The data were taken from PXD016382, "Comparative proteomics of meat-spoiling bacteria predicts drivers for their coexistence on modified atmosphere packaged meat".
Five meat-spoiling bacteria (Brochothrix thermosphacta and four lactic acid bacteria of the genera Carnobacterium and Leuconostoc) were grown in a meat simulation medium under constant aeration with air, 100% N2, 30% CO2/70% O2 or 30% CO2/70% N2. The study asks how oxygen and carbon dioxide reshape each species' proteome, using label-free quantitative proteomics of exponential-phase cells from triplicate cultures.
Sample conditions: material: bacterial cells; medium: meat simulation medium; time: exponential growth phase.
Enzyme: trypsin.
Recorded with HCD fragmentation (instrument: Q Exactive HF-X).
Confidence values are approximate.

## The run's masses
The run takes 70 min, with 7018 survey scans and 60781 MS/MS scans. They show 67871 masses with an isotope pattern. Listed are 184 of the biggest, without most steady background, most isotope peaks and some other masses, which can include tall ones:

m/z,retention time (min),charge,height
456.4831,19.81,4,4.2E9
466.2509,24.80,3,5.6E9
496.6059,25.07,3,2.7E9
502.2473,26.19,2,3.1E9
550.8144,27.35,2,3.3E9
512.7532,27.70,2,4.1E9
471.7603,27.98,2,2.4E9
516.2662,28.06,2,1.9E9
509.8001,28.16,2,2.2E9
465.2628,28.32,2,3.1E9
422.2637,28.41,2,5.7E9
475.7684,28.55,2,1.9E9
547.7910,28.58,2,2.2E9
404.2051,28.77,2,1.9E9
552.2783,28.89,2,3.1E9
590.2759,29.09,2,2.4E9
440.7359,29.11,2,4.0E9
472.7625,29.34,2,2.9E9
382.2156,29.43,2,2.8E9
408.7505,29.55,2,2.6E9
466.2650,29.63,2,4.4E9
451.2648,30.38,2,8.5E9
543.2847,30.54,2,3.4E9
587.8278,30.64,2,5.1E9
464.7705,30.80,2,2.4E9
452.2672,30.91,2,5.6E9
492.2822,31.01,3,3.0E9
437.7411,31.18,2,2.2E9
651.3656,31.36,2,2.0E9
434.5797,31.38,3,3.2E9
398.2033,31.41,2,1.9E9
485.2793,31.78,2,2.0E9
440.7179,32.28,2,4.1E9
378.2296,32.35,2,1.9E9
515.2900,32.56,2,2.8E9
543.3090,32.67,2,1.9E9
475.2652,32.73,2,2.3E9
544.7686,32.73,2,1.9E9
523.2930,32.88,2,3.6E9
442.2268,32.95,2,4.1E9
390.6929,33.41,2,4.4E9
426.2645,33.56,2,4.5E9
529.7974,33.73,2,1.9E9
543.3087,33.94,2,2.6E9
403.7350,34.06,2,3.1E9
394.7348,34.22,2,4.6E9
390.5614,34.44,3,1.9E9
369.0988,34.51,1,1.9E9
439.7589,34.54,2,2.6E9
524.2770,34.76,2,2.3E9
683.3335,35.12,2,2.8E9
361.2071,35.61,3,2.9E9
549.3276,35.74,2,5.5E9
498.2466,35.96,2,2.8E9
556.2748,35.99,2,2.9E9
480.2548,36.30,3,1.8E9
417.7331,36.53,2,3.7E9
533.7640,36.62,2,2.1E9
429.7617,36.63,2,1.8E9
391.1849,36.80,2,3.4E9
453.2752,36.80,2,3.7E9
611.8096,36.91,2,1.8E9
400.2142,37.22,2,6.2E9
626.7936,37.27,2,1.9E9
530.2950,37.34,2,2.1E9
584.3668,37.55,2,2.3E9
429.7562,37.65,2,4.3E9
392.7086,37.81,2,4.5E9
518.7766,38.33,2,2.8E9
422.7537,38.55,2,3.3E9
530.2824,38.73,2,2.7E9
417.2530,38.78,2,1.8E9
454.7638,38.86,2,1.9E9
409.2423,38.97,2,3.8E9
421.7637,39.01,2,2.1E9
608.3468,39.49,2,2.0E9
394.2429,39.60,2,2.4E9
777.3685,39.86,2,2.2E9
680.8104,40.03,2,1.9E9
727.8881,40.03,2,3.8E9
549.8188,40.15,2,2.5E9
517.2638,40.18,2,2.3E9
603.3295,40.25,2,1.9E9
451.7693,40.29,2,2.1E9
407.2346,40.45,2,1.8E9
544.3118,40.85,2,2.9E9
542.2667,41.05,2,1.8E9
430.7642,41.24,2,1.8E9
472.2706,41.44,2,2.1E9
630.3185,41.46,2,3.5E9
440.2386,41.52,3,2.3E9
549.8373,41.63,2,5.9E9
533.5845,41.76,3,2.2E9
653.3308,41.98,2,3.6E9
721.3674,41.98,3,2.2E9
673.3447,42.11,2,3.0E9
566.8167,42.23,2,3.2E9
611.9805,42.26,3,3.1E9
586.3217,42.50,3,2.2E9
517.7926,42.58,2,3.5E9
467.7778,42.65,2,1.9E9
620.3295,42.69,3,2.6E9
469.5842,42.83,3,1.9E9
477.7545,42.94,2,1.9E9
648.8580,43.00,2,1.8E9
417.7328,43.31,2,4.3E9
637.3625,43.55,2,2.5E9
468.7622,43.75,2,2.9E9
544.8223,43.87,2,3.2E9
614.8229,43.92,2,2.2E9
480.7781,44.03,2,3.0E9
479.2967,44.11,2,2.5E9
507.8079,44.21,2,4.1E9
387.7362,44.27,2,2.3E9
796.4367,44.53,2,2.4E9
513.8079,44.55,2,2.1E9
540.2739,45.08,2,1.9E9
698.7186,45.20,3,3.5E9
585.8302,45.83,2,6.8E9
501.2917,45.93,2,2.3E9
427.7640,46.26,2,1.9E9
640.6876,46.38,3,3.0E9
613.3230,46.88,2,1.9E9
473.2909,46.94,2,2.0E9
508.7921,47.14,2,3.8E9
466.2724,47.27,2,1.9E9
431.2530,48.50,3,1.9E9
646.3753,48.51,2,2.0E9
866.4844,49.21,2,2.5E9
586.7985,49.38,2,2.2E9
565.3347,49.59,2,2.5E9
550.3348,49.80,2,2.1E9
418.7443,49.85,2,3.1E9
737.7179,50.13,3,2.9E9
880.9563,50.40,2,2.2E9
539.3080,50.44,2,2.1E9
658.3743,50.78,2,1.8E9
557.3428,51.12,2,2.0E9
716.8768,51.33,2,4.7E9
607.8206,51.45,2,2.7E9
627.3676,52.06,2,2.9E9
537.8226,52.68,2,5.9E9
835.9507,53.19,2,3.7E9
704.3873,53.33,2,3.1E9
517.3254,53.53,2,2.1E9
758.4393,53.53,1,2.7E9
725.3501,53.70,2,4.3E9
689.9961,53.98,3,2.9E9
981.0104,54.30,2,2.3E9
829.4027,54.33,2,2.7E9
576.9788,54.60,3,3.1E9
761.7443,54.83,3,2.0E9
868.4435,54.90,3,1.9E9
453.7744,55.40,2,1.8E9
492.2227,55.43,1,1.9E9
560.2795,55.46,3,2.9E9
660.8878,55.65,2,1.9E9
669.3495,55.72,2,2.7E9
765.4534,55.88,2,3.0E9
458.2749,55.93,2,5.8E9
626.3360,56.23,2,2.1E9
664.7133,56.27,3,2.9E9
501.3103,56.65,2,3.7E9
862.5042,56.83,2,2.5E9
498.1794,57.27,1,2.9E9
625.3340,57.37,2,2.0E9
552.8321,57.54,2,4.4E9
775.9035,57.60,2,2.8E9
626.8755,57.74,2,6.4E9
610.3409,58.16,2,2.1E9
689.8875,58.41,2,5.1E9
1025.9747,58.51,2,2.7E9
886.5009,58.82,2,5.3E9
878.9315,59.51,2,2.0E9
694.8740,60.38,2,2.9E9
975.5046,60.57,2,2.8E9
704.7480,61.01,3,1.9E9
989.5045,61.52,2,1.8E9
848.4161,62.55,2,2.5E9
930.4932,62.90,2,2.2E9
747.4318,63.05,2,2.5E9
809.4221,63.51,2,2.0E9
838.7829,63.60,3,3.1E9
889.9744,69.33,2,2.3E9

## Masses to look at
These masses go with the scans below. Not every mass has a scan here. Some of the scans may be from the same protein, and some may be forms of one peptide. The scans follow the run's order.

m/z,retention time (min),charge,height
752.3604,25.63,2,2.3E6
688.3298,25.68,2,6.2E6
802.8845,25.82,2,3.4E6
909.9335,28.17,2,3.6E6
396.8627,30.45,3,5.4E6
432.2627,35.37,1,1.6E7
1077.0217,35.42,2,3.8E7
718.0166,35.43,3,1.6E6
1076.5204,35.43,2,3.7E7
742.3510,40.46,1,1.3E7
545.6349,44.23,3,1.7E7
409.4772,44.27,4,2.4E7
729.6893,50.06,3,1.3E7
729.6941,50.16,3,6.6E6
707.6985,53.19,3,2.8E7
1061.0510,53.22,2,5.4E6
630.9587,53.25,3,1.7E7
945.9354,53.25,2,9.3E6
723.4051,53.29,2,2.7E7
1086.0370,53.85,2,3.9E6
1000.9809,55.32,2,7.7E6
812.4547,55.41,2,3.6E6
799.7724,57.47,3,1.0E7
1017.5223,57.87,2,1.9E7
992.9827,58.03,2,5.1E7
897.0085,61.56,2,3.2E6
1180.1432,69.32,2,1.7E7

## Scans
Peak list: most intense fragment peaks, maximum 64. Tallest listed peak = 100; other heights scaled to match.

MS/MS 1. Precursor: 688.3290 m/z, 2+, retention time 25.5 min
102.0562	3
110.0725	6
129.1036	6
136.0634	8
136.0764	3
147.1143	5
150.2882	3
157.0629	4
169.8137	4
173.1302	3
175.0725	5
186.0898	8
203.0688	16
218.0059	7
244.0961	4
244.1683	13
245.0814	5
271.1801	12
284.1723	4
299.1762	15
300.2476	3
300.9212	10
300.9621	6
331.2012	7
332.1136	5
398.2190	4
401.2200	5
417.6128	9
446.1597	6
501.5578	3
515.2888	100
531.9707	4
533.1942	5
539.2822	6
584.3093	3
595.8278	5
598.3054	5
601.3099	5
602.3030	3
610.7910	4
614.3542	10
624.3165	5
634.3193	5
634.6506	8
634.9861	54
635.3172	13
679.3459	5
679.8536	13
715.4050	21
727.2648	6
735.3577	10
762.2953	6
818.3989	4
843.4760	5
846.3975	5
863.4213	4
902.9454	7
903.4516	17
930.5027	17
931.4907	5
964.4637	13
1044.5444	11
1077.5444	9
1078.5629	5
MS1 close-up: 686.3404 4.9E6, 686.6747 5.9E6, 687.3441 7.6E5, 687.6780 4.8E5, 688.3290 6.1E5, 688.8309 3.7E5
Peak annotations: 102.0562 -> imm(E), 129.1036 -> y1-H2O, 147.1143 -> y1, 175.0725 -> a2, 203.0688 -> b2, 244.1683 -> y2, 331.2012 -> y3, 332.1136 -> b3, 446.1597 -> b4, 515.2888 -> y5, 533.1942 -> b5, 614.3542 -> y6, 715.4050 -> y7, 762.2953 -> b7, 843.4760 -> y8, 930.5027 -> y9, 1044.5444 -> y10
Call: SDENSQTVPSSPK
Match confidence: secure

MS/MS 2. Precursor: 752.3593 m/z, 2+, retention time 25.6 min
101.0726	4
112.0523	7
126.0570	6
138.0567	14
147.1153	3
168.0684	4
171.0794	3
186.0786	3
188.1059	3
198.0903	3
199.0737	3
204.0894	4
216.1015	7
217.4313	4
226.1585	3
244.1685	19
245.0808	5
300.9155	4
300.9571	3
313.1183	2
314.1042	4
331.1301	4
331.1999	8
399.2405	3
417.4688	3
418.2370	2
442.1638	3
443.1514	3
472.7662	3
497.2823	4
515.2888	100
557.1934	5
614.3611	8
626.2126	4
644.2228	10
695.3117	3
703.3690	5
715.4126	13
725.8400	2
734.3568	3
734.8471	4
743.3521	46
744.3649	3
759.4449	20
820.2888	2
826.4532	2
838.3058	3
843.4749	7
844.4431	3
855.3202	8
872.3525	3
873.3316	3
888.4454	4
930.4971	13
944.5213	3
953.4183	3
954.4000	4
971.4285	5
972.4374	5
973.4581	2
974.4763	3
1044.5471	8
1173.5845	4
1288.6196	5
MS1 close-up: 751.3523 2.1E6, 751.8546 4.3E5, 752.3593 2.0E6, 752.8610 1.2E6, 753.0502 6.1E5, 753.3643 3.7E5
Compared with scan 1, this peptide measures about 128.06 Da heavier. Shared peaks include that scan's y2, y3, y5, y6, y7, y8, y9 and y10. Moved by the same mass: scan 1's b2 to 331.1301 (b3 here).
Peak annotations: 101.0726 -> a1, 147.1153 -> y1, 188.1059 -> a2, 198.0903 -> b2-H2O, 199.0737 -> b2-NH3, 216.1015 -> b2, 226.1585 -> y2-H2O, 244.1685 -> y2, 245.0808 -> int DE, 313.1183 -> b3-H2O, 314.1042 -> b3-NH3, 331.1301 -> b3, 331.1999 -> y3, 418.2370 -> y4, 442.1638 -> b4-H2O, 443.1514 -> b4-NH3, 497.2823 -> y5-H2O, 515.2888 -> y5, 557.1934 -> b5-NH3, 614.3611 -> y6, 644.2228 -> b6-NH3, 715.4126 -> y7, 743.3521 -> p-H2O++, 826.4532 -> y8-NH3, 843.4749 -> y8, 872.3525 -> b8-H2O, 873.3316 -> b8-NH3, 930.4971 -> y9, 971.4285 -> b9-H2O, 972.4374 -> b9-H2O 13C, 1044.5471 -> y10, 1173.5845 -> y11, 1288.6196 -> y12
Call: QSDENSQTVPSSPK
Match confidence: secure

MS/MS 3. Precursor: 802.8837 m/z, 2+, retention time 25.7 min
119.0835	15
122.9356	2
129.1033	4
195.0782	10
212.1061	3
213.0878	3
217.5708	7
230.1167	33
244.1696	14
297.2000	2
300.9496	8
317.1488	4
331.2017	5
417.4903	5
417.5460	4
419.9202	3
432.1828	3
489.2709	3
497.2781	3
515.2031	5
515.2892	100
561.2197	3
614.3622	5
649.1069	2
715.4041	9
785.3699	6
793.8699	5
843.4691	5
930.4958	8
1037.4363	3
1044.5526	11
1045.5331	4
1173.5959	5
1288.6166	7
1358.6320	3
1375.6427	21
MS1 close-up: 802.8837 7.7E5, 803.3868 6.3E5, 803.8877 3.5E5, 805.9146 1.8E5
Relative to scan 2, this peptide measures about 101.05 Da heavier. Shared peaks include that scan's y5, y6, y7, y8, y9, y10, y11 and y12. Moved by the same mass: that scan's b2 to 317.1488 (b3 here), b3 to 432.1828 (b4 here).
Peak annotations: 129.1033 -> y1-H2O, 212.1061 -> b2-H2O, 213.0878 -> b2-NH3, 230.1167 -> b2, 244.1696 -> y2, 317.1488 -> b3, 331.2017 -> y3, 432.1828 -> b4, 497.2781 -> y5-H2O, 515.2892 -> y5, 561.2197 -> b5, 614.3622 -> y6, 715.4041 -> y7, 793.8699 -> p-H2O++, 843.4691 -> y8, 930.4958 -> y9, 1044.5526 -> y10, 1173.5959 -> y11, 1288.6166 -> y12, 1358.6320 -> y13-NH3, 1375.6427 -> y13
Call: TQSDENSQTVPSSPK
Match confidence: secure

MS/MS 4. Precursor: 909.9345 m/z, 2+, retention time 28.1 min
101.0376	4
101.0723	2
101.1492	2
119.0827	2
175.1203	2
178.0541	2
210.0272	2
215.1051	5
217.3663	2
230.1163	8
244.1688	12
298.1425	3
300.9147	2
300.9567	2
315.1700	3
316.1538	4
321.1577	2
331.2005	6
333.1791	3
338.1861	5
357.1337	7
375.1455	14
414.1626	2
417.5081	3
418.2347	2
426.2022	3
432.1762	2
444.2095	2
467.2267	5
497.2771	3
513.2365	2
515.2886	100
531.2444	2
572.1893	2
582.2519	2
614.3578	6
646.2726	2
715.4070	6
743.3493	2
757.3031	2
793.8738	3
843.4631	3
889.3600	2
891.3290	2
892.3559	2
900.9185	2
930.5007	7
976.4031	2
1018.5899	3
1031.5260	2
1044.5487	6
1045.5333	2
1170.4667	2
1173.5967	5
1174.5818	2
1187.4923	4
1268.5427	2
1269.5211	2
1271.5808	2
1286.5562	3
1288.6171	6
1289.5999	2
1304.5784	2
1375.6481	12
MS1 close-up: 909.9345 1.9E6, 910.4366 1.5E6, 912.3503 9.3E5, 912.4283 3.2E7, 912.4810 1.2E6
Relative to scan 3, the neutral mass is about 214.10 Da heavier. Recurring here: scan 3's y6, y7, y8, y9, y10, y11, y12 and y13. Moved by the same mass: that scan's b2 to 444.2095 (b4 here), b3 to 531.2444 (b5 here), b4 to 646.2726 (b6 here).
Peak annotations: 101.0723 -> imm(Q), 215.1051 -> b2, 230.1163 -> int TQ, 244.1688 -> y2, 298.1425 -> b3-H2O, 316.1538 -> b3, 331.2005 -> y3, 418.2347 -> y4, 426.2022 -> b4-H2O, 432.1762 -> int DTQS, 444.2095 -> b4, 497.2771 -> y5-H2O, 513.2365 -> b5-H2O, 515.2886 -> y5, 531.2444 -> b5, 614.3578 -> y6, 646.2726 -> b6, 715.4070 -> y7, 743.3493 -> y14-H2O++, 757.3031 -> b7-H2O, 793.8738 -> y15-H2O++, 843.4631 -> y8, 889.3600 -> b8, 900.9185 -> p-H2O++, 930.5007 -> y9, 976.4031 -> b9, 1044.5487 -> y10, 1173.5967 -> y11, 1187.4923 -> b11-H2O, 1271.5808 -> y12-NH3, 1286.5562 -> b12-H2O, 1288.6171 -> y12, 1304.5784 -> b12, 1375.6481 -> y13
Call: VDTQSDENSQTVPSSPK
Match confidence: secure

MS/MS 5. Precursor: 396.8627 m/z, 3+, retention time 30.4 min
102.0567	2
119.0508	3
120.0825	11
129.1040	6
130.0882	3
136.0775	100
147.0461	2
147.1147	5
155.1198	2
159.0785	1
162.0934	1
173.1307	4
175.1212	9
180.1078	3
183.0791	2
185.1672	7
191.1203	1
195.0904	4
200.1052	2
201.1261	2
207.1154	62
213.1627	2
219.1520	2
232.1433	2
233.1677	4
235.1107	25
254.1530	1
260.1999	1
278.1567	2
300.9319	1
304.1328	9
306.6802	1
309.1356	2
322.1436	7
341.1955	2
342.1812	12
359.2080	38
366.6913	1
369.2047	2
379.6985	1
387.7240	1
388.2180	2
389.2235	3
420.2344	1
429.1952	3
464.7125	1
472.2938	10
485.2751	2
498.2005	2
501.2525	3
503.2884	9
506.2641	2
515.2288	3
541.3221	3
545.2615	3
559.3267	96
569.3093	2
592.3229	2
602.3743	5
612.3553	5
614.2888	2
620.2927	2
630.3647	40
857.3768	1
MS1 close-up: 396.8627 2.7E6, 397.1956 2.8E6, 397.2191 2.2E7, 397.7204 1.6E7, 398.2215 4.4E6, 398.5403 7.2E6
Peak annotations: 102.0567 -> imm(E), 120.0825 -> imm(F), 175.1212 -> y1, 232.1433 -> y2, 233.1677 -> a2, 369.2047 -> y3, 389.2235 -> b4, 429.1952 -> y8++, 464.7125 -> y9++, 614.2888 -> y5, 857.3768 -> y8
Call: LFAGGENMHGR
Match confidence: probable

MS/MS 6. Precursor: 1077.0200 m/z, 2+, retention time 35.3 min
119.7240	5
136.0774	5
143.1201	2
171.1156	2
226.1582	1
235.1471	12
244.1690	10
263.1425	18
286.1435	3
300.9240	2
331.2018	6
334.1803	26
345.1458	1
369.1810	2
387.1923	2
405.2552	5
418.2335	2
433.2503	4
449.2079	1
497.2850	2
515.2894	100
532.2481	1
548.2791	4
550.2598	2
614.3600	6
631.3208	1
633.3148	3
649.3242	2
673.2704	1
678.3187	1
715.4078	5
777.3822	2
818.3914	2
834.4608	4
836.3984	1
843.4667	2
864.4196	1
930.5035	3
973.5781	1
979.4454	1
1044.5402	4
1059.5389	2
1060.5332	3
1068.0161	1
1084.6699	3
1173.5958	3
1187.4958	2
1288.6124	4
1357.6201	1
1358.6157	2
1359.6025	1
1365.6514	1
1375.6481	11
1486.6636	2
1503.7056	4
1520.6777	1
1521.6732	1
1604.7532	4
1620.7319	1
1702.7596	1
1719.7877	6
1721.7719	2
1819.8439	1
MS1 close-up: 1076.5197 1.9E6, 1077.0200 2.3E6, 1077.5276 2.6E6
Peak annotations: 136.0774 -> imm(Y), 143.1201 -> int VA-CO, 171.1156 -> int VA, 226.1582 -> y2-H2O, 235.1471 -> a2, 244.1690 -> y2, 263.1425 -> b2, 286.1435 -> int AVD, 331.2018 -> y3, 334.1803 -> b3, 345.1458 -> int DTQ, 369.1810 -> int PSSP, 387.1923 -> int AVDT, 405.2552 -> a4, 418.2335 -> y4, 433.2503 -> b4, 497.2850 -> y5-H2O, 515.2894 -> y5, 548.2791 -> b5, 614.3600 -> y6, 631.3208 -> b6-H2O, 649.3242 -> b6, 715.4078 -> y7, 777.3822 -> b7, 843.4667 -> y8, 864.4196 -> b8, 930.5035 -> y9, 979.4454 -> b9, 1044.5402 -> y10, 1068.0161 -> p-NH3++, 1173.5958 -> y11, 1288.6124 -> y12, 1358.6157 -> y13-NH3, 1375.6481 -> y13, 1503.7056 -> y14, 1520.6777 -> b14-H2O, 1521.6732 -> b14-H2O 13C, 1604.7532 -> y15, 1620.7319 -> b15-NH3, 1702.7596 -> y16-NH3, 1719.7877 -> y16
Call: YVAVDTQSDENSQTVPSSPK at M+1
Match confidence: secure

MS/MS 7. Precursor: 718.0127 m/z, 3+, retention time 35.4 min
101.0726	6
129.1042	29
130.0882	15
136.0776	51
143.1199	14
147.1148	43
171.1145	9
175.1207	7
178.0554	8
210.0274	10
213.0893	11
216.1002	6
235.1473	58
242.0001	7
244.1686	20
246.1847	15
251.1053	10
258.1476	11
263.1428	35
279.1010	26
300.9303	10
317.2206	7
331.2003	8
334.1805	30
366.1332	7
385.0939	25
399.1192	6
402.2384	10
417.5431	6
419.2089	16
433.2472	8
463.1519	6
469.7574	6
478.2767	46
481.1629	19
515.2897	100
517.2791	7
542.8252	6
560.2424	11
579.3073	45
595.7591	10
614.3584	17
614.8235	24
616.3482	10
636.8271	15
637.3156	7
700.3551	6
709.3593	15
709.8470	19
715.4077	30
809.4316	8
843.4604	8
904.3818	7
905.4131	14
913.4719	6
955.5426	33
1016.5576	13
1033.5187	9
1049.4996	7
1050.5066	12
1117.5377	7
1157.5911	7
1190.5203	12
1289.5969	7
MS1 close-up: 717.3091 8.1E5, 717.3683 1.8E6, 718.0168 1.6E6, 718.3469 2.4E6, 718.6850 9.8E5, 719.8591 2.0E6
Compared with scan 4, this peptide measures about 333.16 Da heavier. Shared peaks include that scan's y2, y3, y5, y6, y7 and y8.
Peak annotations: 101.0726 -> imm(Q), 129.1042 -> y1-H2O, 130.0882 -> y1-NH3, 136.0776 -> imm(Y), 143.1199 -> int VA-CO, 147.1148 -> y1, 171.1145 -> int VA, 216.1002 -> int QS, 235.1473 -> a2, 244.1686 -> y2, 258.1476 -> y5++, 263.1428 -> b2, 331.2003 -> y3, 334.1805 -> b3, 433.2472 -> b4, 515.2897 -> y5, 614.3584 -> y6, 715.4077 -> y7, 843.4604 -> y8, 913.4719 -> y9-NH3
Call: YVAVDTQSDENSQTVPSSPK
Match confidence: secure

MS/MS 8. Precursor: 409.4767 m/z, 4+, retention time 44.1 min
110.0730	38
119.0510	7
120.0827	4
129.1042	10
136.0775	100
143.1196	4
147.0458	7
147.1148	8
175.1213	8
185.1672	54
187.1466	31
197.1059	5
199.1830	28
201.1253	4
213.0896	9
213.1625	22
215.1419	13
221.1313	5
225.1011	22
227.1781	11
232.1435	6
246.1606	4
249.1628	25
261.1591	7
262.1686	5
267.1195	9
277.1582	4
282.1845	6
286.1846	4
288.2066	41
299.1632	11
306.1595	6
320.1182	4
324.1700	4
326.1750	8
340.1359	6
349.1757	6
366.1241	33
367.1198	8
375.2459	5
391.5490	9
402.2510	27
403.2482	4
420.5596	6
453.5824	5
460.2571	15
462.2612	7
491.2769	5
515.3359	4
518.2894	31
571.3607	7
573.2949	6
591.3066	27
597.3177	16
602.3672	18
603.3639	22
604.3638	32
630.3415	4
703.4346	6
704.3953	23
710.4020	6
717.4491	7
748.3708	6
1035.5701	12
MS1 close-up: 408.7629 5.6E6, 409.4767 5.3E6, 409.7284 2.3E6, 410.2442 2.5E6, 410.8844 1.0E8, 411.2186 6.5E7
Peak annotations: 110.0730 -> imm(H), 136.0775 -> imm(Y), 175.1213 -> y1, 249.1628 -> a2, 277.1582 -> b2, 288.2066 -> y2, 299.1632 -> y5++, 306.1595 -> int VSH-H2O, 324.1700 -> int VSH, 326.1750 -> int PDI, 391.5490 -> y10+++, 420.5596 -> y11+++, 453.5824 -> y12+++, 460.2571 -> y4, 491.2769 -> y13+++, 518.2894 -> y9++, 597.3177 -> y5, 630.3415 -> y11++, 710.4020 -> y6, 1035.5701 -> y9
Call: YLVSHPDILHGDLR
Match confidence: secure

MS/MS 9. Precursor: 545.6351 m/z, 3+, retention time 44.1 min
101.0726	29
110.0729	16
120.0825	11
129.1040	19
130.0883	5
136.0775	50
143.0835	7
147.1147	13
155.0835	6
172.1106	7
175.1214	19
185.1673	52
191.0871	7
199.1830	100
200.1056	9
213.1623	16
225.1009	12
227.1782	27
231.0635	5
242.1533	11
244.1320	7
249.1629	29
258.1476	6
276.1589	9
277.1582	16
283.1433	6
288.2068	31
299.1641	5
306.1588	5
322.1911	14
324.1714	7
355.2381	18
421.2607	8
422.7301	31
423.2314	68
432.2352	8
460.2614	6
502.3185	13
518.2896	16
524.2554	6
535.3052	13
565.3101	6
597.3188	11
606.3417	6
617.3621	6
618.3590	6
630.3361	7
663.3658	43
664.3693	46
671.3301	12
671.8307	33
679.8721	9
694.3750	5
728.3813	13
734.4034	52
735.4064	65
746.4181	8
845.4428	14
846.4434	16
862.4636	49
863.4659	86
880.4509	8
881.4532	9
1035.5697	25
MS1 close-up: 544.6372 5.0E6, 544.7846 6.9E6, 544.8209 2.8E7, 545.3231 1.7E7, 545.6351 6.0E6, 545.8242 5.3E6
The same neutral mass as scan 8, in a different charge state and at about the same time. Shared peaks include that scan's y1, y2, y4, y5, y5++, y9, y9++ and y11++.
Peak annotations: 110.0729 -> imm(H), 136.0775 -> imm(Y), 175.1214 -> y1, 249.1629 -> a2, 277.1582 -> b2, 288.2068 -> y2, 299.1641 -> y5++, 460.2614 -> y4, 518.2896 -> y9++, 597.3188 -> y5, 630.3361 -> y11++, 679.8721 -> y12++, 1035.5697 -> y9
Call: YLVSHPDILHGDLR
Match confidence: probable
Another precursor seems to contribute: LIQAGANVFR (2+, m/z 544.82): 227.1782 -> b2, 322.1911 -> y2, 355.2381 -> b3, 421.2607 -> y3, 535.3052 -> y4, 606.3417 -> y5, 663.3658 -> y6, 734.4034 -> y7, 862.4636 -> y8

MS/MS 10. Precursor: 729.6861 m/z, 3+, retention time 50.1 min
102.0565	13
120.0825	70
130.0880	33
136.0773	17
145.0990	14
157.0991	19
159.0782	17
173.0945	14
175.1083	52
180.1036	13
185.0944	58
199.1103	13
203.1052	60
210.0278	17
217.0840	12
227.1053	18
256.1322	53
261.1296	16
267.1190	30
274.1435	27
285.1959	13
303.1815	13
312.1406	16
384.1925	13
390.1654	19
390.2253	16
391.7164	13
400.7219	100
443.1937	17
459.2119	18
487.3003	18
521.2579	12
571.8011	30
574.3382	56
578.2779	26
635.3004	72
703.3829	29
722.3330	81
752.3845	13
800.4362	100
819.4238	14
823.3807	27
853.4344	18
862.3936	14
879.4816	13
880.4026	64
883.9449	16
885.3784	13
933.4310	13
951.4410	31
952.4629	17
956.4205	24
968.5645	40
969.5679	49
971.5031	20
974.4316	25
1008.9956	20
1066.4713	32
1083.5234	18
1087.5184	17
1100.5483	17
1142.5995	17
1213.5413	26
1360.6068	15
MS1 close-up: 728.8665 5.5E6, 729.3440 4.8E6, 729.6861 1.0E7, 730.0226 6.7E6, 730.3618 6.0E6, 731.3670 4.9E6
Peak annotations: 102.0565 -> a1, 120.0825 -> imm(F), 159.0782 -> a2, 391.7164 -> y7-H2O++, 400.7219 -> y7++, 443.1937 -> b7-H2O++, 487.3003 -> y4, 574.3382 -> y5, 703.3829 -> y6, 800.4362 -> y7, 885.3784 -> b7-H2O, 956.4205 -> b8-H2O, 971.5031 -> y9, 974.4316 -> b8, 1083.5234 -> y10-NH3, 1087.5184 -> b9, 1100.5483 -> y10
Call: EGFWHVM[Oxidation]AIEGNPESAQLR
Match confidence: probable

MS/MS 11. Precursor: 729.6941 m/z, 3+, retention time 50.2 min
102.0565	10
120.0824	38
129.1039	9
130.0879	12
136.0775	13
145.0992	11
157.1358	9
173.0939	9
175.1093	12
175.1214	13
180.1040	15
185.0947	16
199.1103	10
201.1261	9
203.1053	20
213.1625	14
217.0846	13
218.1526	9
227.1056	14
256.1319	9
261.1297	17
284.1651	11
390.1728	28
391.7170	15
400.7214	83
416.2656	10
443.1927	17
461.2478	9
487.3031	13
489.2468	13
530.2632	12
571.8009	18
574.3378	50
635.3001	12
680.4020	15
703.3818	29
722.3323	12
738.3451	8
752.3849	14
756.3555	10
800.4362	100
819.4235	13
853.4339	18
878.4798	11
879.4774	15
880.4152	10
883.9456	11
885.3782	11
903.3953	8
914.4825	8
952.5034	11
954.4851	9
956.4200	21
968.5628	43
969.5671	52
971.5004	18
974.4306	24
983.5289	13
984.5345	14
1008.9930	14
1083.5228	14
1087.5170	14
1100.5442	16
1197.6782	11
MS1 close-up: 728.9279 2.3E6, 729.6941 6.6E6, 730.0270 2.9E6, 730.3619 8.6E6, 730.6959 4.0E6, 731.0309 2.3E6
The same precursor as scan 10 and at about the same time. Recurring here: that scan's b9, y4, y5, y6, y7, y7++, y9 and y10.
Peak annotations: 102.0565 -> a1, 120.0824 -> imm(F), 175.1214 -> y1, 199.1103 -> int PE-CO, 217.0846 -> int ES, 227.1056 -> int PE, 391.7170 -> y7-H2O++, 400.7214 -> y7++, 416.2656 -> y3, 443.1927 -> b7-H2O++, 487.3031 -> y4, 574.3378 -> y5, 703.3818 -> y6, 738.3451 -> b6-H2O, 756.3555 -> b6, 800.4362 -> y7, 885.3782 -> b7-H2O, 903.3953 -> b7, 914.4825 -> y8, 956.4200 -> b8-H2O, 971.5004 -> y9, 974.4306 -> b8, 1083.5228 -> y10-NH3, 1087.5170 -> b9, 1100.5442 -> y10
Call: EGFWHVM[Oxidation]AIEGNPESAQLR
Match confidence: secure

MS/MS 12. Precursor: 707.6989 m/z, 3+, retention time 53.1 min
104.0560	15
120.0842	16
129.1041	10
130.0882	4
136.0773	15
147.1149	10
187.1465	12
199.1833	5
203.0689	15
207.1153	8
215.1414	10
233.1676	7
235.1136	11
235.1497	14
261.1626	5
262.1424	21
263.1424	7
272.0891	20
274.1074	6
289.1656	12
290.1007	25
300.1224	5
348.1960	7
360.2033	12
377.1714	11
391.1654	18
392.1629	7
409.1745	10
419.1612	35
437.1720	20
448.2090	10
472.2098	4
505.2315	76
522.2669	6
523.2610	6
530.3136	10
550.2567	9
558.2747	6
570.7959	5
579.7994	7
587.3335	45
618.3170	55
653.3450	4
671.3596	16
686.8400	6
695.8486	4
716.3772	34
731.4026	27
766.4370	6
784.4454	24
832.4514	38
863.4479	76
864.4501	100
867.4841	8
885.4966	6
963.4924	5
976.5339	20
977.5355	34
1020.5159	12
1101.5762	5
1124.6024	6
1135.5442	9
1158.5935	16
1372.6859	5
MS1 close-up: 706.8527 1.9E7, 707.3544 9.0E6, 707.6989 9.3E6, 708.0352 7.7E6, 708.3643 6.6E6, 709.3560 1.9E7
Peak annotations: 104.0560 -> imm(M), 129.1041 -> y1-H2O, 130.0882 -> y1-NH3, 136.0773 -> imm(Y), 147.1149 -> y1, 235.1497 -> a2, 262.1424 -> y2, 263.1424 -> b2, 274.1074 -> int TDG, 377.1714 -> y3, 448.2090 -> y4, 505.2315 -> y5, 558.2747 -> b5, 570.7959 -> b11-H2O++, 579.7994 -> b11++, 618.3170 -> y6, 653.3450 -> b6-H2O, 671.3596 -> b6, 686.8400 -> b13-H2O++, 695.8486 -> b13++, 731.4026 -> y7, 766.4370 -> b7-H2O, 784.4454 -> b7, 832.4514 -> y8, 867.4841 -> b8-H2O, 885.4966 -> b8, 963.4924 -> y9, 1020.5159 -> y10, 1101.5762 -> b10, 1135.5442 -> y11, 1158.5935 -> b11, 1372.6859 -> b13-H2O
Call: YVGHTLITTDGMTLLGADDK
Match confidence: secure
Another precursor seems to contribute: SDSFIFEGGLAGGR (2+, m/z 706.85): 203.0689 -> b2, 289.1656 -> y3, 290.1007 -> b3, 360.2033 -> y4, 437.1720 -> b4, 530.3136 -> y6, 550.2567 -> b5, 587.3335 -> y7, 716.3772 -> y8, 863.4479 -> y9, 976.5339 -> y10

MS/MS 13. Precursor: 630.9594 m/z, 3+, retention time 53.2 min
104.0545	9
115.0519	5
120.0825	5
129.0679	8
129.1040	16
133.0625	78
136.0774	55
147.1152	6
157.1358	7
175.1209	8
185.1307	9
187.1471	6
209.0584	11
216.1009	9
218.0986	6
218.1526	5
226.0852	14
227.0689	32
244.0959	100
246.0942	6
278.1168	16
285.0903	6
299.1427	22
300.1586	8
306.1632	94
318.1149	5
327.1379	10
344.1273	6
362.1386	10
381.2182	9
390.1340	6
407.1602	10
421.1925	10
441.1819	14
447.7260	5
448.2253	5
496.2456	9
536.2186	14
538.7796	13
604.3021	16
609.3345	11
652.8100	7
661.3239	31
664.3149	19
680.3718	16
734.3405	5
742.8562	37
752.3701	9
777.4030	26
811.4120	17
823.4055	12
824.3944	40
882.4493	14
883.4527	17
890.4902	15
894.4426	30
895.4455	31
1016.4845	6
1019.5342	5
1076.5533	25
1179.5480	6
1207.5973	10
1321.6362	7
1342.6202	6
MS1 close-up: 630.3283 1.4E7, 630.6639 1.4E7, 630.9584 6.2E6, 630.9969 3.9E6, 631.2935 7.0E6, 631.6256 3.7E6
Peak annotations: 104.0545 -> imm(M), 136.0774 -> imm(Y), 175.1209 -> y1, 216.1009 -> a2, 218.0986 -> int NM-CO, 226.0852 -> b2-H2O, 227.0689 -> b2-NH3, 244.0959 -> b2, 246.0942 -> int NM, 278.1168 -> int YN, 299.1427 -> int YY-CO, 300.1586 -> int GEI, 306.1632 -> y2, 318.1149 -> int MGE, 327.1379 -> int YY, 390.1340 -> b3-NH3, 407.1602 -> b3, 421.1925 -> y3, 441.1819 -> int YYN, 536.2186 -> y4, 538.7796 -> y9++, 604.3021 -> y10++, 652.8100 -> y11-NH3++, 661.3239 -> y11++, 664.3149 -> y5, 734.3405 -> y12-NH3++, 742.8562 -> y12++, 777.4030 -> y6, 824.3944 -> y13++, 890.4902 -> y7, 1019.5342 -> y8, 1076.5533 -> y9, 1207.5973 -> y10, 1321.6362 -> y11
Call: DQYYNMGEILKDDMR
Match confidence: secure
Another precursor seems to contribute: KPNPEDAAALAMAIDYAK (3+, m/z 630.33): 147.1152 -> y1, 218.1526 -> y2, 381.2182 -> y3, 496.2456 -> y4, 609.3345 -> y5, 680.3718 -> y6, 752.3701 -> b7, 811.4120 -> y7, 823.4055 -> b8, 882.4493 -> y8, 894.4426 -> b9

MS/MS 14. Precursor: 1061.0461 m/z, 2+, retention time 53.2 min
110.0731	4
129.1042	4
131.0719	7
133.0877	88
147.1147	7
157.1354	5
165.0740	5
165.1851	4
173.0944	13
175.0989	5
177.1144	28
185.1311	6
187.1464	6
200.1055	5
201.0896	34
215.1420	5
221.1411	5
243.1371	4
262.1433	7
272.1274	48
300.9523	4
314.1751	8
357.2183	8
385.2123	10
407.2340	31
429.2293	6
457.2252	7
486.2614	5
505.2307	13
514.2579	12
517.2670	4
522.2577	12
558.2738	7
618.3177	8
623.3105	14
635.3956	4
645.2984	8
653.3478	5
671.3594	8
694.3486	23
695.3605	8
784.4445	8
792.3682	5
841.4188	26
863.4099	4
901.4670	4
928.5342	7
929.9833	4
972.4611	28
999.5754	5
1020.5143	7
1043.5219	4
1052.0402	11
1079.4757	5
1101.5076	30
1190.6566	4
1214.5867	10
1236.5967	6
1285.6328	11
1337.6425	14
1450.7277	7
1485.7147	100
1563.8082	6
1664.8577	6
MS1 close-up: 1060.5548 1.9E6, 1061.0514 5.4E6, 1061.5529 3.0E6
The same neutral mass as scan 12, in a different charge state and at about the same time. The peaks in common include that scan's b5, b6, b7, y1, y2, y5, y6 and y10.
Peak annotations: 110.0731 -> imm(H), 129.1042 -> y1-H2O, 147.1147 -> y1, 262.1433 -> y2, 429.2293 -> a4, 457.2252 -> b4, 505.2307 -> y5, 558.2738 -> b5, 618.3177 -> y6, 653.3478 -> b6-H2O, 671.3594 -> b6, 784.4445 -> b7, 901.4670 -> y17++, 929.9833 -> y18++, 1020.5143 -> y10, 1052.0402 -> p-H2O++, 1236.5967 -> y12, 1337.6425 -> y13, 1450.7277 -> y14, 1563.8082 -> y15, 1664.8577 -> y16
Call: YVGHTLITTDGMTLLGADDK
Match confidence: secure

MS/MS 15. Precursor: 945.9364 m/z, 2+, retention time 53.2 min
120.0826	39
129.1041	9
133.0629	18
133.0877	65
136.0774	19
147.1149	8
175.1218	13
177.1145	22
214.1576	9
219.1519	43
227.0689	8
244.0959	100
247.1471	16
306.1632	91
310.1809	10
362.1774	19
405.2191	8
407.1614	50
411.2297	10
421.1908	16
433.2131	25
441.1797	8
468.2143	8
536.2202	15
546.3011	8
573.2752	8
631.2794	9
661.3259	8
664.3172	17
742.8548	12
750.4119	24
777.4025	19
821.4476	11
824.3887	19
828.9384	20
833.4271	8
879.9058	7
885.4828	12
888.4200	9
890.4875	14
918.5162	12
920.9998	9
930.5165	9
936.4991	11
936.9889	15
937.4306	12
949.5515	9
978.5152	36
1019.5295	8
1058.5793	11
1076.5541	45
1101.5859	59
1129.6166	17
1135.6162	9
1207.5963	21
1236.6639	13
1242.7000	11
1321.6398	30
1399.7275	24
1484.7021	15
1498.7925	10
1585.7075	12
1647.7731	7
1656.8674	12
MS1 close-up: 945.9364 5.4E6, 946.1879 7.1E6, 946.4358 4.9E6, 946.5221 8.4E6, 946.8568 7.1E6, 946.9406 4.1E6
Same neutral mass as scan 13, at another charge and at about the same time. Recurring here: scan 13's y7, y8, y9, y10, y11, y11++, y12++ and y13++.
Peak annotations: 136.0774 -> imm(Y), 175.1218 -> y1, 227.0689 -> b2-NH3, 244.0959 -> b2, 306.1632 -> y2, 407.1614 -> b3, 421.1908 -> y3, 441.1797 -> int YYN, 536.2202 -> y4, 661.3259 -> y11++, 664.3172 -> y5, 742.8548 -> y12++, 777.4025 -> y6, 824.3887 -> y13++, 879.9058 -> y14-NH3++, 888.4200 -> y14++, 890.4875 -> y7, 1019.5295 -> y8, 1076.5541 -> y9, 1207.5963 -> y10, 1321.6398 -> y11, 1484.7021 -> y12, 1585.7075 -> b13, 1647.7731 -> y13
Call: DQYYNMGEILKDDMR
Match confidence: secure

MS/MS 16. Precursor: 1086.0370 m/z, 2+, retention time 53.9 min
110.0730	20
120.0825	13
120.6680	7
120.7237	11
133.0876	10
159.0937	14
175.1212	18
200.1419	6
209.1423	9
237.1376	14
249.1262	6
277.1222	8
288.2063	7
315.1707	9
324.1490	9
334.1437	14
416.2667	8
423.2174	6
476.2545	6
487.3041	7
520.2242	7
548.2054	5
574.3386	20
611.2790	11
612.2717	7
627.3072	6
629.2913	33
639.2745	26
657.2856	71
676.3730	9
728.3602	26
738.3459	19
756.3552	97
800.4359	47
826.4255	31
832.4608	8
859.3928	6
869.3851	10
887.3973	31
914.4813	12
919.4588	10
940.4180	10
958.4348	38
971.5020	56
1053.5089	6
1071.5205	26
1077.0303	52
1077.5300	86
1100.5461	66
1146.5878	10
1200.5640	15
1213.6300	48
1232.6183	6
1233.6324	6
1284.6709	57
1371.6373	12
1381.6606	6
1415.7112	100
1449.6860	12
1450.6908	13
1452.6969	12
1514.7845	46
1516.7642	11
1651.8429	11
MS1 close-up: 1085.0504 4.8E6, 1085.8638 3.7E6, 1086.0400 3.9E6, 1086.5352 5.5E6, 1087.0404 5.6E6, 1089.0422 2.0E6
Compared with scan 10, this peptide measures about 15.98 Da lighter. The peaks in common include scan 10's y4, y5, y7, y9 and y10. Shifted by that mass: scan 10's b8 to 958.4348, b9 to 1071.5205.
Peak annotations: 110.0730 -> imm(H), 120.0825 -> imm(F), 159.0937 -> imm(W), 175.1212 -> y1, 209.1423 -> int HV-CO, 237.1376 -> int HV, 288.2063 -> y2, 324.1490 -> int WH, 334.1437 -> b3, 416.2667 -> y3, 423.2174 -> int WHV, 487.3041 -> y4, 520.2242 -> b4, 574.3386 -> y5, 629.2913 -> b11++, 639.2745 -> b5-H2O, 657.2856 -> b5, 728.3602 -> a6, 738.3459 -> b6-H2O, 756.3552 -> b6, 800.4359 -> y7, 826.4255 -> y15++, 869.3851 -> b7-H2O, 887.3973 -> b7, 914.4813 -> y8, 919.4588 -> y16++, 940.4180 -> b8-H2O, 958.4348 -> b8, 971.5020 -> y9, 1053.5089 -> b9-H2O, 1071.5205 -> b9, 1077.0303 -> p-H2O++, 1077.5300 -> p-NH3++, 1100.5461 -> y10, 1200.5640 -> b10, 1213.6300 -> y11, 1284.6709 -> y12, 1371.6373 -> b12, 1415.7112 -> y13, 1514.7845 -> y14, 1651.8429 -> y15
Call: EGFWHVMAIEGNPESAQLR
Match confidence: secure

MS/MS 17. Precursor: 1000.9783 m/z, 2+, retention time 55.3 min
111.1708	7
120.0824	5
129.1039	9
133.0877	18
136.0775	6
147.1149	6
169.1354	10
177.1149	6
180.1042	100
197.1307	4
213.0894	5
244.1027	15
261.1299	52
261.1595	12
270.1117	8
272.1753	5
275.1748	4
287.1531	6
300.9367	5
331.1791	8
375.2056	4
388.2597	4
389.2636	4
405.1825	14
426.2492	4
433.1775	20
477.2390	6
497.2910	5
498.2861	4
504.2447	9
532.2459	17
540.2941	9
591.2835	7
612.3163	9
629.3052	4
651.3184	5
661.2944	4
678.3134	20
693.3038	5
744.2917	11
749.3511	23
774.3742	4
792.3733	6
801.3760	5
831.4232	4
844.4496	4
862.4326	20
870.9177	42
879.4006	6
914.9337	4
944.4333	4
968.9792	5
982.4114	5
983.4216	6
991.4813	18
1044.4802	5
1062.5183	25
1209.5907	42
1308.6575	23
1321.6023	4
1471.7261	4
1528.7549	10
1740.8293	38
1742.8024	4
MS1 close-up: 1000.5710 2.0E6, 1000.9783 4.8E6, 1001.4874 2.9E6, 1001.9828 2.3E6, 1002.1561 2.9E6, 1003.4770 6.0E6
Peak annotations: 120.0824 -> imm(F), 129.1039 -> y1-H2O, 136.0775 -> imm(Y), 147.1149 -> y1, 197.1307 -> b2-CH4SO, 213.0894 -> int PD, 261.1299 -> b2, 261.1595 -> y2, 270.1117 -> int PDG, 433.1775 -> int PDGY, 477.2390 -> y4, 532.2459 -> int PDGYV, 591.2835 -> y5, 629.3052 -> b6-CH4SO, 661.2944 -> y6-NH3, 678.3134 -> y6, 693.3038 -> b6, 749.3511 -> y7, 792.3733 -> b7, 862.4326 -> y8, 870.9177 -> y16++, 944.4333 -> y17++, 968.9792 -> p-CH4SO++, 991.4813 -> y9, 1062.5183 -> y10, 1209.5907 -> y11, 1308.6575 -> y12, 1471.7261 -> y13, 1528.7549 -> y14, 1740.8293 -> y16
Call: IM[Oxidation]PDGYVFAELASNTDNK
Match confidence: secure

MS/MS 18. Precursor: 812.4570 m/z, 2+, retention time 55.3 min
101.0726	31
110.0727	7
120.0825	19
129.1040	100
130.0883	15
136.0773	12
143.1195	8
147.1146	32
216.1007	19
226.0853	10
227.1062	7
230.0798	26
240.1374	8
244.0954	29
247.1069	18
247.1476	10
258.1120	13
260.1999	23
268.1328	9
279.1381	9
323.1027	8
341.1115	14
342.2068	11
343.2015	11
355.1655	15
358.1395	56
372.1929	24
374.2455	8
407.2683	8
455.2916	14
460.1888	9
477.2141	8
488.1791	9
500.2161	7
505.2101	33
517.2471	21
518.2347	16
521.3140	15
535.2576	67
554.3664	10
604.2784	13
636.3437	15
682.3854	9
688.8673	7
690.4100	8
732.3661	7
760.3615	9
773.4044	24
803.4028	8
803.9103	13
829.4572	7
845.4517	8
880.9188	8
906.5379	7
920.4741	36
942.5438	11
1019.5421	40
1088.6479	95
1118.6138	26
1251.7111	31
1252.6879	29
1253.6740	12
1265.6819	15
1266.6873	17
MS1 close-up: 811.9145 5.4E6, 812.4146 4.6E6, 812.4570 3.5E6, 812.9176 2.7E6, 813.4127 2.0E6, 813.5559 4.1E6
Peak annotations: 101.0726 -> imm(Q), 120.0825 -> imm(F), 129.1040 -> y1-H2O, 130.0883 -> y1-NH3, 136.0773 -> imm(Y), 147.1146 -> y1, 216.1007 -> a2, 226.0853 -> b2-H2O, 244.0954 -> b2, 260.1999 -> y2, 343.2015 -> int LTQ, 355.1655 -> b3-NH3, 372.1929 -> b3, 374.2455 -> int LFL, 407.2683 -> y3, 517.2471 -> b4-H2O, 518.2347 -> b4-NH3, 535.2576 -> b4, 682.3854 -> int PELTQL, 690.4100 -> y11++, 1088.6479 -> y9, 1251.7111 -> y10
Call: NEKYPELTQLFLK at M+1
Match confidence: secure

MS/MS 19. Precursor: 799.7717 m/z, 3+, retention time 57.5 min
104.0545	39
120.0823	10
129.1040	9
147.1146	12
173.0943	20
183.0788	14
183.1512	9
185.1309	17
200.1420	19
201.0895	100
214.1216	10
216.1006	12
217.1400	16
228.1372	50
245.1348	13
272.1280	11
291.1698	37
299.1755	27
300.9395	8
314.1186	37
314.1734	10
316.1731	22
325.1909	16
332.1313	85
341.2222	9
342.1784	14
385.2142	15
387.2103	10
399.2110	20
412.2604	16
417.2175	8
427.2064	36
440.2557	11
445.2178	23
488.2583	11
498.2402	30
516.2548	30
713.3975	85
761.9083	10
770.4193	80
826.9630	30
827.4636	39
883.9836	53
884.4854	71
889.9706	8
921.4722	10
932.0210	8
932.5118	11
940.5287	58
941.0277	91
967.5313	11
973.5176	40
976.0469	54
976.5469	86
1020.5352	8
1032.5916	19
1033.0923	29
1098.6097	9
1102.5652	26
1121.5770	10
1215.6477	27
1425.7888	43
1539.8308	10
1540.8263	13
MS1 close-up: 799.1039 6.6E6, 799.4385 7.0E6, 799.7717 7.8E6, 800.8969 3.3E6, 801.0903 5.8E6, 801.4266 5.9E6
Peak annotations: 104.0545 -> imm(M), 129.1040 -> y1-H2O, 147.1146 -> y1, 173.0943 -> a2, 183.0788 -> b2-H2O, 185.1309 -> int LA, 200.1420 -> int LN-CO, 201.0895 -> b2, 216.1006 -> int GGT, 217.1400 -> int ML-CO, 228.1372 -> int LN, 245.1348 -> int ML, 291.1698 -> y3, 299.1755 -> int ALN, 314.1186 -> b3-H2O, 316.1731 -> int AML, 325.1909 -> int INP, 332.1313 -> b3, 341.2222 -> int LNI, 342.1784 -> int NIN, 387.2103 -> int AMLA, 412.2604 -> int LALN, 427.2064 -> b4-H2O, 445.2178 -> b4, 488.2583 -> a5, 498.2402 -> b5-H2O, 516.2548 -> b5, 713.3975 -> y14++, 761.9083 -> y15-NH3++, 770.4193 -> y15++, 826.9630 -> y16++, 827.4636 -> y16++ 13C, 883.9836 -> y17++, 884.4854 -> y17++ 13C, 932.0210 -> y18-NH3++, 940.5287 -> y18++, 941.0277 -> y18++ 13C, 967.5313 -> y19-NH3++, 973.5176 -> y10, 976.0469 -> y19++, 976.5469 -> y19++ 13C, 1032.5916 -> y20++, 1033.0923 -> y20++ 13C, 1102.5652 -> y11, 1215.6477 -> y12, 1425.7888 -> y14, 1539.8308 -> y15, 1540.8263 -> y15 13C
Call: EAMLALNINPIIEPVRGGTDGSK at M+2
Match confidence: secure

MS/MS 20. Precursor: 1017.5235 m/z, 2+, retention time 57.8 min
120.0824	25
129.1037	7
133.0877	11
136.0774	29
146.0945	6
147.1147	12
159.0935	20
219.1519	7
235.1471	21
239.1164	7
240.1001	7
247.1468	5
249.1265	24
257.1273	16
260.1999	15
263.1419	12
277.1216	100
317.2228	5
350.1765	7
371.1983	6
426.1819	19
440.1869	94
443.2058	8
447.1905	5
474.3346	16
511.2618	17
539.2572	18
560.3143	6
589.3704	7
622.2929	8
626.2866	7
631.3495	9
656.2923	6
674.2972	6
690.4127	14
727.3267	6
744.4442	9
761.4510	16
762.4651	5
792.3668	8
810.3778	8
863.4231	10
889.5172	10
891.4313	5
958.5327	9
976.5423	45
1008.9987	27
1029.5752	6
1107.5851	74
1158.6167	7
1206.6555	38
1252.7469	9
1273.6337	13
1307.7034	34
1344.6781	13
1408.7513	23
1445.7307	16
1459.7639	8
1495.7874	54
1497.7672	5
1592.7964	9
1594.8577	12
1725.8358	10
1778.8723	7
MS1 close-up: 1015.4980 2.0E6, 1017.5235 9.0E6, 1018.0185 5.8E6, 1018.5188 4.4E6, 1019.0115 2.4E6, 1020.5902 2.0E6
Peak annotations: 120.0824 -> imm(F), 129.1037 -> y1-H2O, 136.0774 -> imm(Y), 147.1147 -> y1, 235.1471 -> int YV-CO, 249.1265 -> a2, 260.1999 -> y2, 263.1419 -> int YV, 277.1216 -> b2, 350.1765 -> int YVS, 440.1869 -> b3, 474.3346 -> y4, 511.2618 -> a4, 539.2572 -> b4, 626.2866 -> b5, 690.4127 -> y6, 761.4510 -> y7, 810.3778 -> b7-H2O, 889.5172 -> y8, 958.5327 -> y9-H2O, 976.5423 -> y9, 1008.9987 -> p-NH3++, 1107.5851 -> y10, 1206.6555 -> y11, 1307.7034 -> y12, 1408.7513 -> y13, 1495.7874 -> y14, 1594.8577 -> y15
Call: FEYVSTTVMSQATDTILK
Match confidence: secure
Another precursor seems to contribute: QQWFTADEADVLANEGLK (2+, m/z 1018.00): 257.1273 -> b2, 317.2228 -> y3, 443.2058 -> b3, 560.3143 -> y5, 631.3495 -> y6, 1029.5752 -> y10, 1158.6167 -> y11, 1344.6781 -> y13, 1445.7307 -> y14, 1592.7964 -> y15, 1778.8723 -> y16

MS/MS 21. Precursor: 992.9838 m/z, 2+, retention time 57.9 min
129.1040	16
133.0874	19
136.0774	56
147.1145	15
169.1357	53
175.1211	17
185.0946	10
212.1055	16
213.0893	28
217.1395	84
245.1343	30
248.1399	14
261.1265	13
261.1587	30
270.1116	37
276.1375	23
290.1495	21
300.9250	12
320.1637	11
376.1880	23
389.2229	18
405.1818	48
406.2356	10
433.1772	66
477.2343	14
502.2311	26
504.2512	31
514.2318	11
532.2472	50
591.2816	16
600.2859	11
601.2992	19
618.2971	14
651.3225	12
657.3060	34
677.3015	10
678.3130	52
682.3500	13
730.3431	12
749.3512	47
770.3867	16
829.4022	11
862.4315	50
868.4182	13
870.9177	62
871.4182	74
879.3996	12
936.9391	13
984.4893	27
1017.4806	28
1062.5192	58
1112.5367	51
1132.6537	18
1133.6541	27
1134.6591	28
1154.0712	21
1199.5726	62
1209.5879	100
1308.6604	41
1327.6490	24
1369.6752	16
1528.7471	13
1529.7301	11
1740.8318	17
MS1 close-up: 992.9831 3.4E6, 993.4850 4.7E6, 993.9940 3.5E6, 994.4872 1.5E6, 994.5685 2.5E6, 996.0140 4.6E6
Relative to scan 17, this peptide measures about 15.99 Da lighter. Shared peaks include that scan's y7, y8, y10, y11, y12, y14, y16 and y16++. Moved by the same mass: scan 17's b2 to 245.1343, b6 to 677.3015.
Peak annotations: 129.1040 -> y1-H2O, 136.0774 -> imm(Y), 147.1145 -> y1, 217.1395 -> a2, 245.1343 -> b2, 261.1587 -> y2, 270.1116 -> int PDG, 320.1637 -> int GYV, 376.1880 -> y3, 433.1772 -> int PDGY, 477.2343 -> y4, 532.2472 -> int PDGYV, 591.2816 -> y5, 677.3015 -> b6, 678.3130 -> y6, 749.3512 -> y7, 862.4315 -> y8, 870.9177 -> y16++, 871.4182 -> y16++ 13C, 1062.5192 -> y10, 1209.5879 -> y11, 1308.6604 -> y12, 1528.7471 -> y14, 1740.8318 -> y16
Call: IMPDGYVFAELASNTDNK
Match confidence: secure

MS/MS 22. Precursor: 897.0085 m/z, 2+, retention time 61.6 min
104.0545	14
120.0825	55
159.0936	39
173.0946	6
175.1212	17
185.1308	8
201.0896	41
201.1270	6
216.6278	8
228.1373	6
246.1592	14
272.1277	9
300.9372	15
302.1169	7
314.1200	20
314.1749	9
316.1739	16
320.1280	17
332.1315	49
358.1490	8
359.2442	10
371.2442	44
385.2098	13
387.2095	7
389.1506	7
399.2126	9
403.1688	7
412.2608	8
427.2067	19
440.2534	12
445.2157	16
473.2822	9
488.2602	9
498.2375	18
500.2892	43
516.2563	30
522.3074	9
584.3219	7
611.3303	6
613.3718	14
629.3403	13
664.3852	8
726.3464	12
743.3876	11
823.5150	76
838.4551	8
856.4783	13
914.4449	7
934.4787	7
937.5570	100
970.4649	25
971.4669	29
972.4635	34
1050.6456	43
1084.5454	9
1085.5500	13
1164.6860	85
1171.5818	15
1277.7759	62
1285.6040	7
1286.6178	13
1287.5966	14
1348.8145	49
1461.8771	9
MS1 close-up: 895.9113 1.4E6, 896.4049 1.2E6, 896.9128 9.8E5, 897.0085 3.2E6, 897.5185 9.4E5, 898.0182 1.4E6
Peak annotations: 104.0545 -> imm(M), 173.0946 -> a2, 175.1212 -> y1, 185.1308 -> int LA, 201.0896 -> b2, 228.1373 -> int LN, 314.1200 -> b3-H2O, 316.1739 -> int AML, 332.1315 -> b3, 371.2442 -> y3, 387.2095 -> int AMLA, 412.2608 -> int LALN, 427.2067 -> b4-H2O, 445.2157 -> b4, 488.2602 -> a5, 500.2892 -> y4, 516.2563 -> b5, 611.3303 -> b6-H2O, 613.3718 -> y5, 629.3403 -> b6, 743.3876 -> b7, 823.5150 -> y7, 838.4551 -> b8-H2O, 856.4783 -> b8, 937.5570 -> y8, 1050.6456 -> y9, 1164.6860 -> y10, 1277.7759 -> y11, 1348.8145 -> y12
Call: EAMLALNINPIIEPVR
Match confidence: probable

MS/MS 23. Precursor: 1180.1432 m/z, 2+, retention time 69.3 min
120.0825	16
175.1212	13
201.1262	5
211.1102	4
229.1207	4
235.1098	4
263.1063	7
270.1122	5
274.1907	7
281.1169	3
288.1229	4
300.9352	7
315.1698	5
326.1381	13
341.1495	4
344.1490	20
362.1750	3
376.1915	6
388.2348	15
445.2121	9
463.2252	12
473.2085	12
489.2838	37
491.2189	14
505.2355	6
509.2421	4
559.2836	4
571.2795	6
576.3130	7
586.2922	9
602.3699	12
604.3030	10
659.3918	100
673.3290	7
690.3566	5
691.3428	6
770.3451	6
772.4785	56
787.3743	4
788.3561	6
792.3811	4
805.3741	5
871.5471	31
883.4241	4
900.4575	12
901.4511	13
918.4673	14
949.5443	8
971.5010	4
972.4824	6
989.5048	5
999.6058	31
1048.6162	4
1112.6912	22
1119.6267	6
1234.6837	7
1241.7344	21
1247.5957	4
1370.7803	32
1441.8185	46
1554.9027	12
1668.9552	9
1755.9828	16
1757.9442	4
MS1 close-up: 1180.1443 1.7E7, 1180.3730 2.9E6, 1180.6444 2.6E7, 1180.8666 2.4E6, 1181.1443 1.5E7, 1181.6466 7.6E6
Peak annotations: 120.0825 -> imm(F), 175.1212 -> y1, 201.1262 -> a2, 211.1102 -> b2-H2O, 229.1207 -> b2, 235.1098 -> int DF-CO, 263.1063 -> int DF, 274.1907 -> y2, 315.1698 -> int LSN, 326.1381 -> b3-H2O, 344.1490 -> b3, 362.1750 -> int VDF, 376.1915 -> int DFL, 388.2348 -> y3, 463.2252 -> a4, 473.2085 -> b4-H2O, 489.2838 -> y4, 491.2189 -> b4, 576.3130 -> a5, 586.2922 -> b5-H2O, 602.3699 -> y5, 604.3030 -> b5, 659.3918 -> y6, 673.3290 -> b6-H2O, 691.3428 -> b6, 772.4785 -> y7, 787.3743 -> b7-H2O, 788.3561 -> b7-NH3, 871.5471 -> y8, 900.4575 -> b8-H2O, 918.4673 -> b8, 971.5010 -> b9-H2O, 972.4824 -> b9-NH3, 989.5048 -> b9, 999.6058 -> y9, 1112.6912 -> y10, 1241.7344 -> y11, 1247.5957 -> b11, 1370.7803 -> y12, 1441.8185 -> y13, 1554.9027 -> y14, 1668.9552 -> y15, 1755.9828 -> y16
Call: EVDFLSNLAEELQVIGLTNVR
Match confidence: secure

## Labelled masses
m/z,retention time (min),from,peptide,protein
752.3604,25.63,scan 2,QSDENSQTVPSSPK,pepT
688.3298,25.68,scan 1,SDENSQTVPSSPK,pepT
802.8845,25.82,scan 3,TQSDENSQTVPSSPK,pepT
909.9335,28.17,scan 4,VDTQSDENSQTVPSSPK,pepT
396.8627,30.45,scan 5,LFAGGENMHGR,pepT
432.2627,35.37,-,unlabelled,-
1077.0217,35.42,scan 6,YVAVDTQSDENSQTVPSSPK at M+1,pepT
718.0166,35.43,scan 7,YVAVDTQSDENSQTVPSSPK,pepT
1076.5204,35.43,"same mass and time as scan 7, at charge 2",YVAVDTQSDENSQTVPSSPK,pepT
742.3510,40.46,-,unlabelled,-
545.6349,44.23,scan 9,YLVSHPDILHGDLR,pepT
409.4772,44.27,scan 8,YLVSHPDILHGDLR,pepT
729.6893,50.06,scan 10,EGFWHVM[Oxidation]AIEGNPESAQLR,pepT
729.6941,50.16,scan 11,EGFWHVM[Oxidation]AIEGNPESAQLR,pepT
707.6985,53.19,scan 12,YVGHTLITTDGMTLLGADDK,pepT
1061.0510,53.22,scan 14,YVGHTLITTDGMTLLGADDK,pepT
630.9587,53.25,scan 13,DQYYNMGEILKDDMR,pepT
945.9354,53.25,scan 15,DQYYNMGEILKDDMR,pepT
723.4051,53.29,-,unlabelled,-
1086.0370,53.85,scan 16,EGFWHVMAIEGNPESAQLR,pepT
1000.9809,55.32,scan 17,IM[Oxidation]PDGYVFAELASNTDNK,pepT
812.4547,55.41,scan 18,NEKYPELTQLFLK at M+1,pepT
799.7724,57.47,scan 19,EAMLALNINPIIEPVRGGTDGSK at M+2,pepT
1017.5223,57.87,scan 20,FEYVSTTVMSQATDTILK,pepT
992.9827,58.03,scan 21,IMPDGYVFAELASNTDNK,pepT
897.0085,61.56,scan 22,EAMLALNINPIIEPVR,pepT
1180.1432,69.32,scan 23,EVDFLSNLAEELQVIGLTNVR,pepT

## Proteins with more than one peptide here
- Scans 1, 2, 3, 4, 5, 6, 7, 8, 9, 10, 11, 12, 13, 14, 15, 16, 17, 18, 19, 20, 21, 22 and 23: 16 peptides of Peptidase T (pepT, A0AB35FZT8). These scans cover residues 3-74, 129-148, 160-173, 265-283, 323-337, 344-366 and 377-405 of its 411 residues.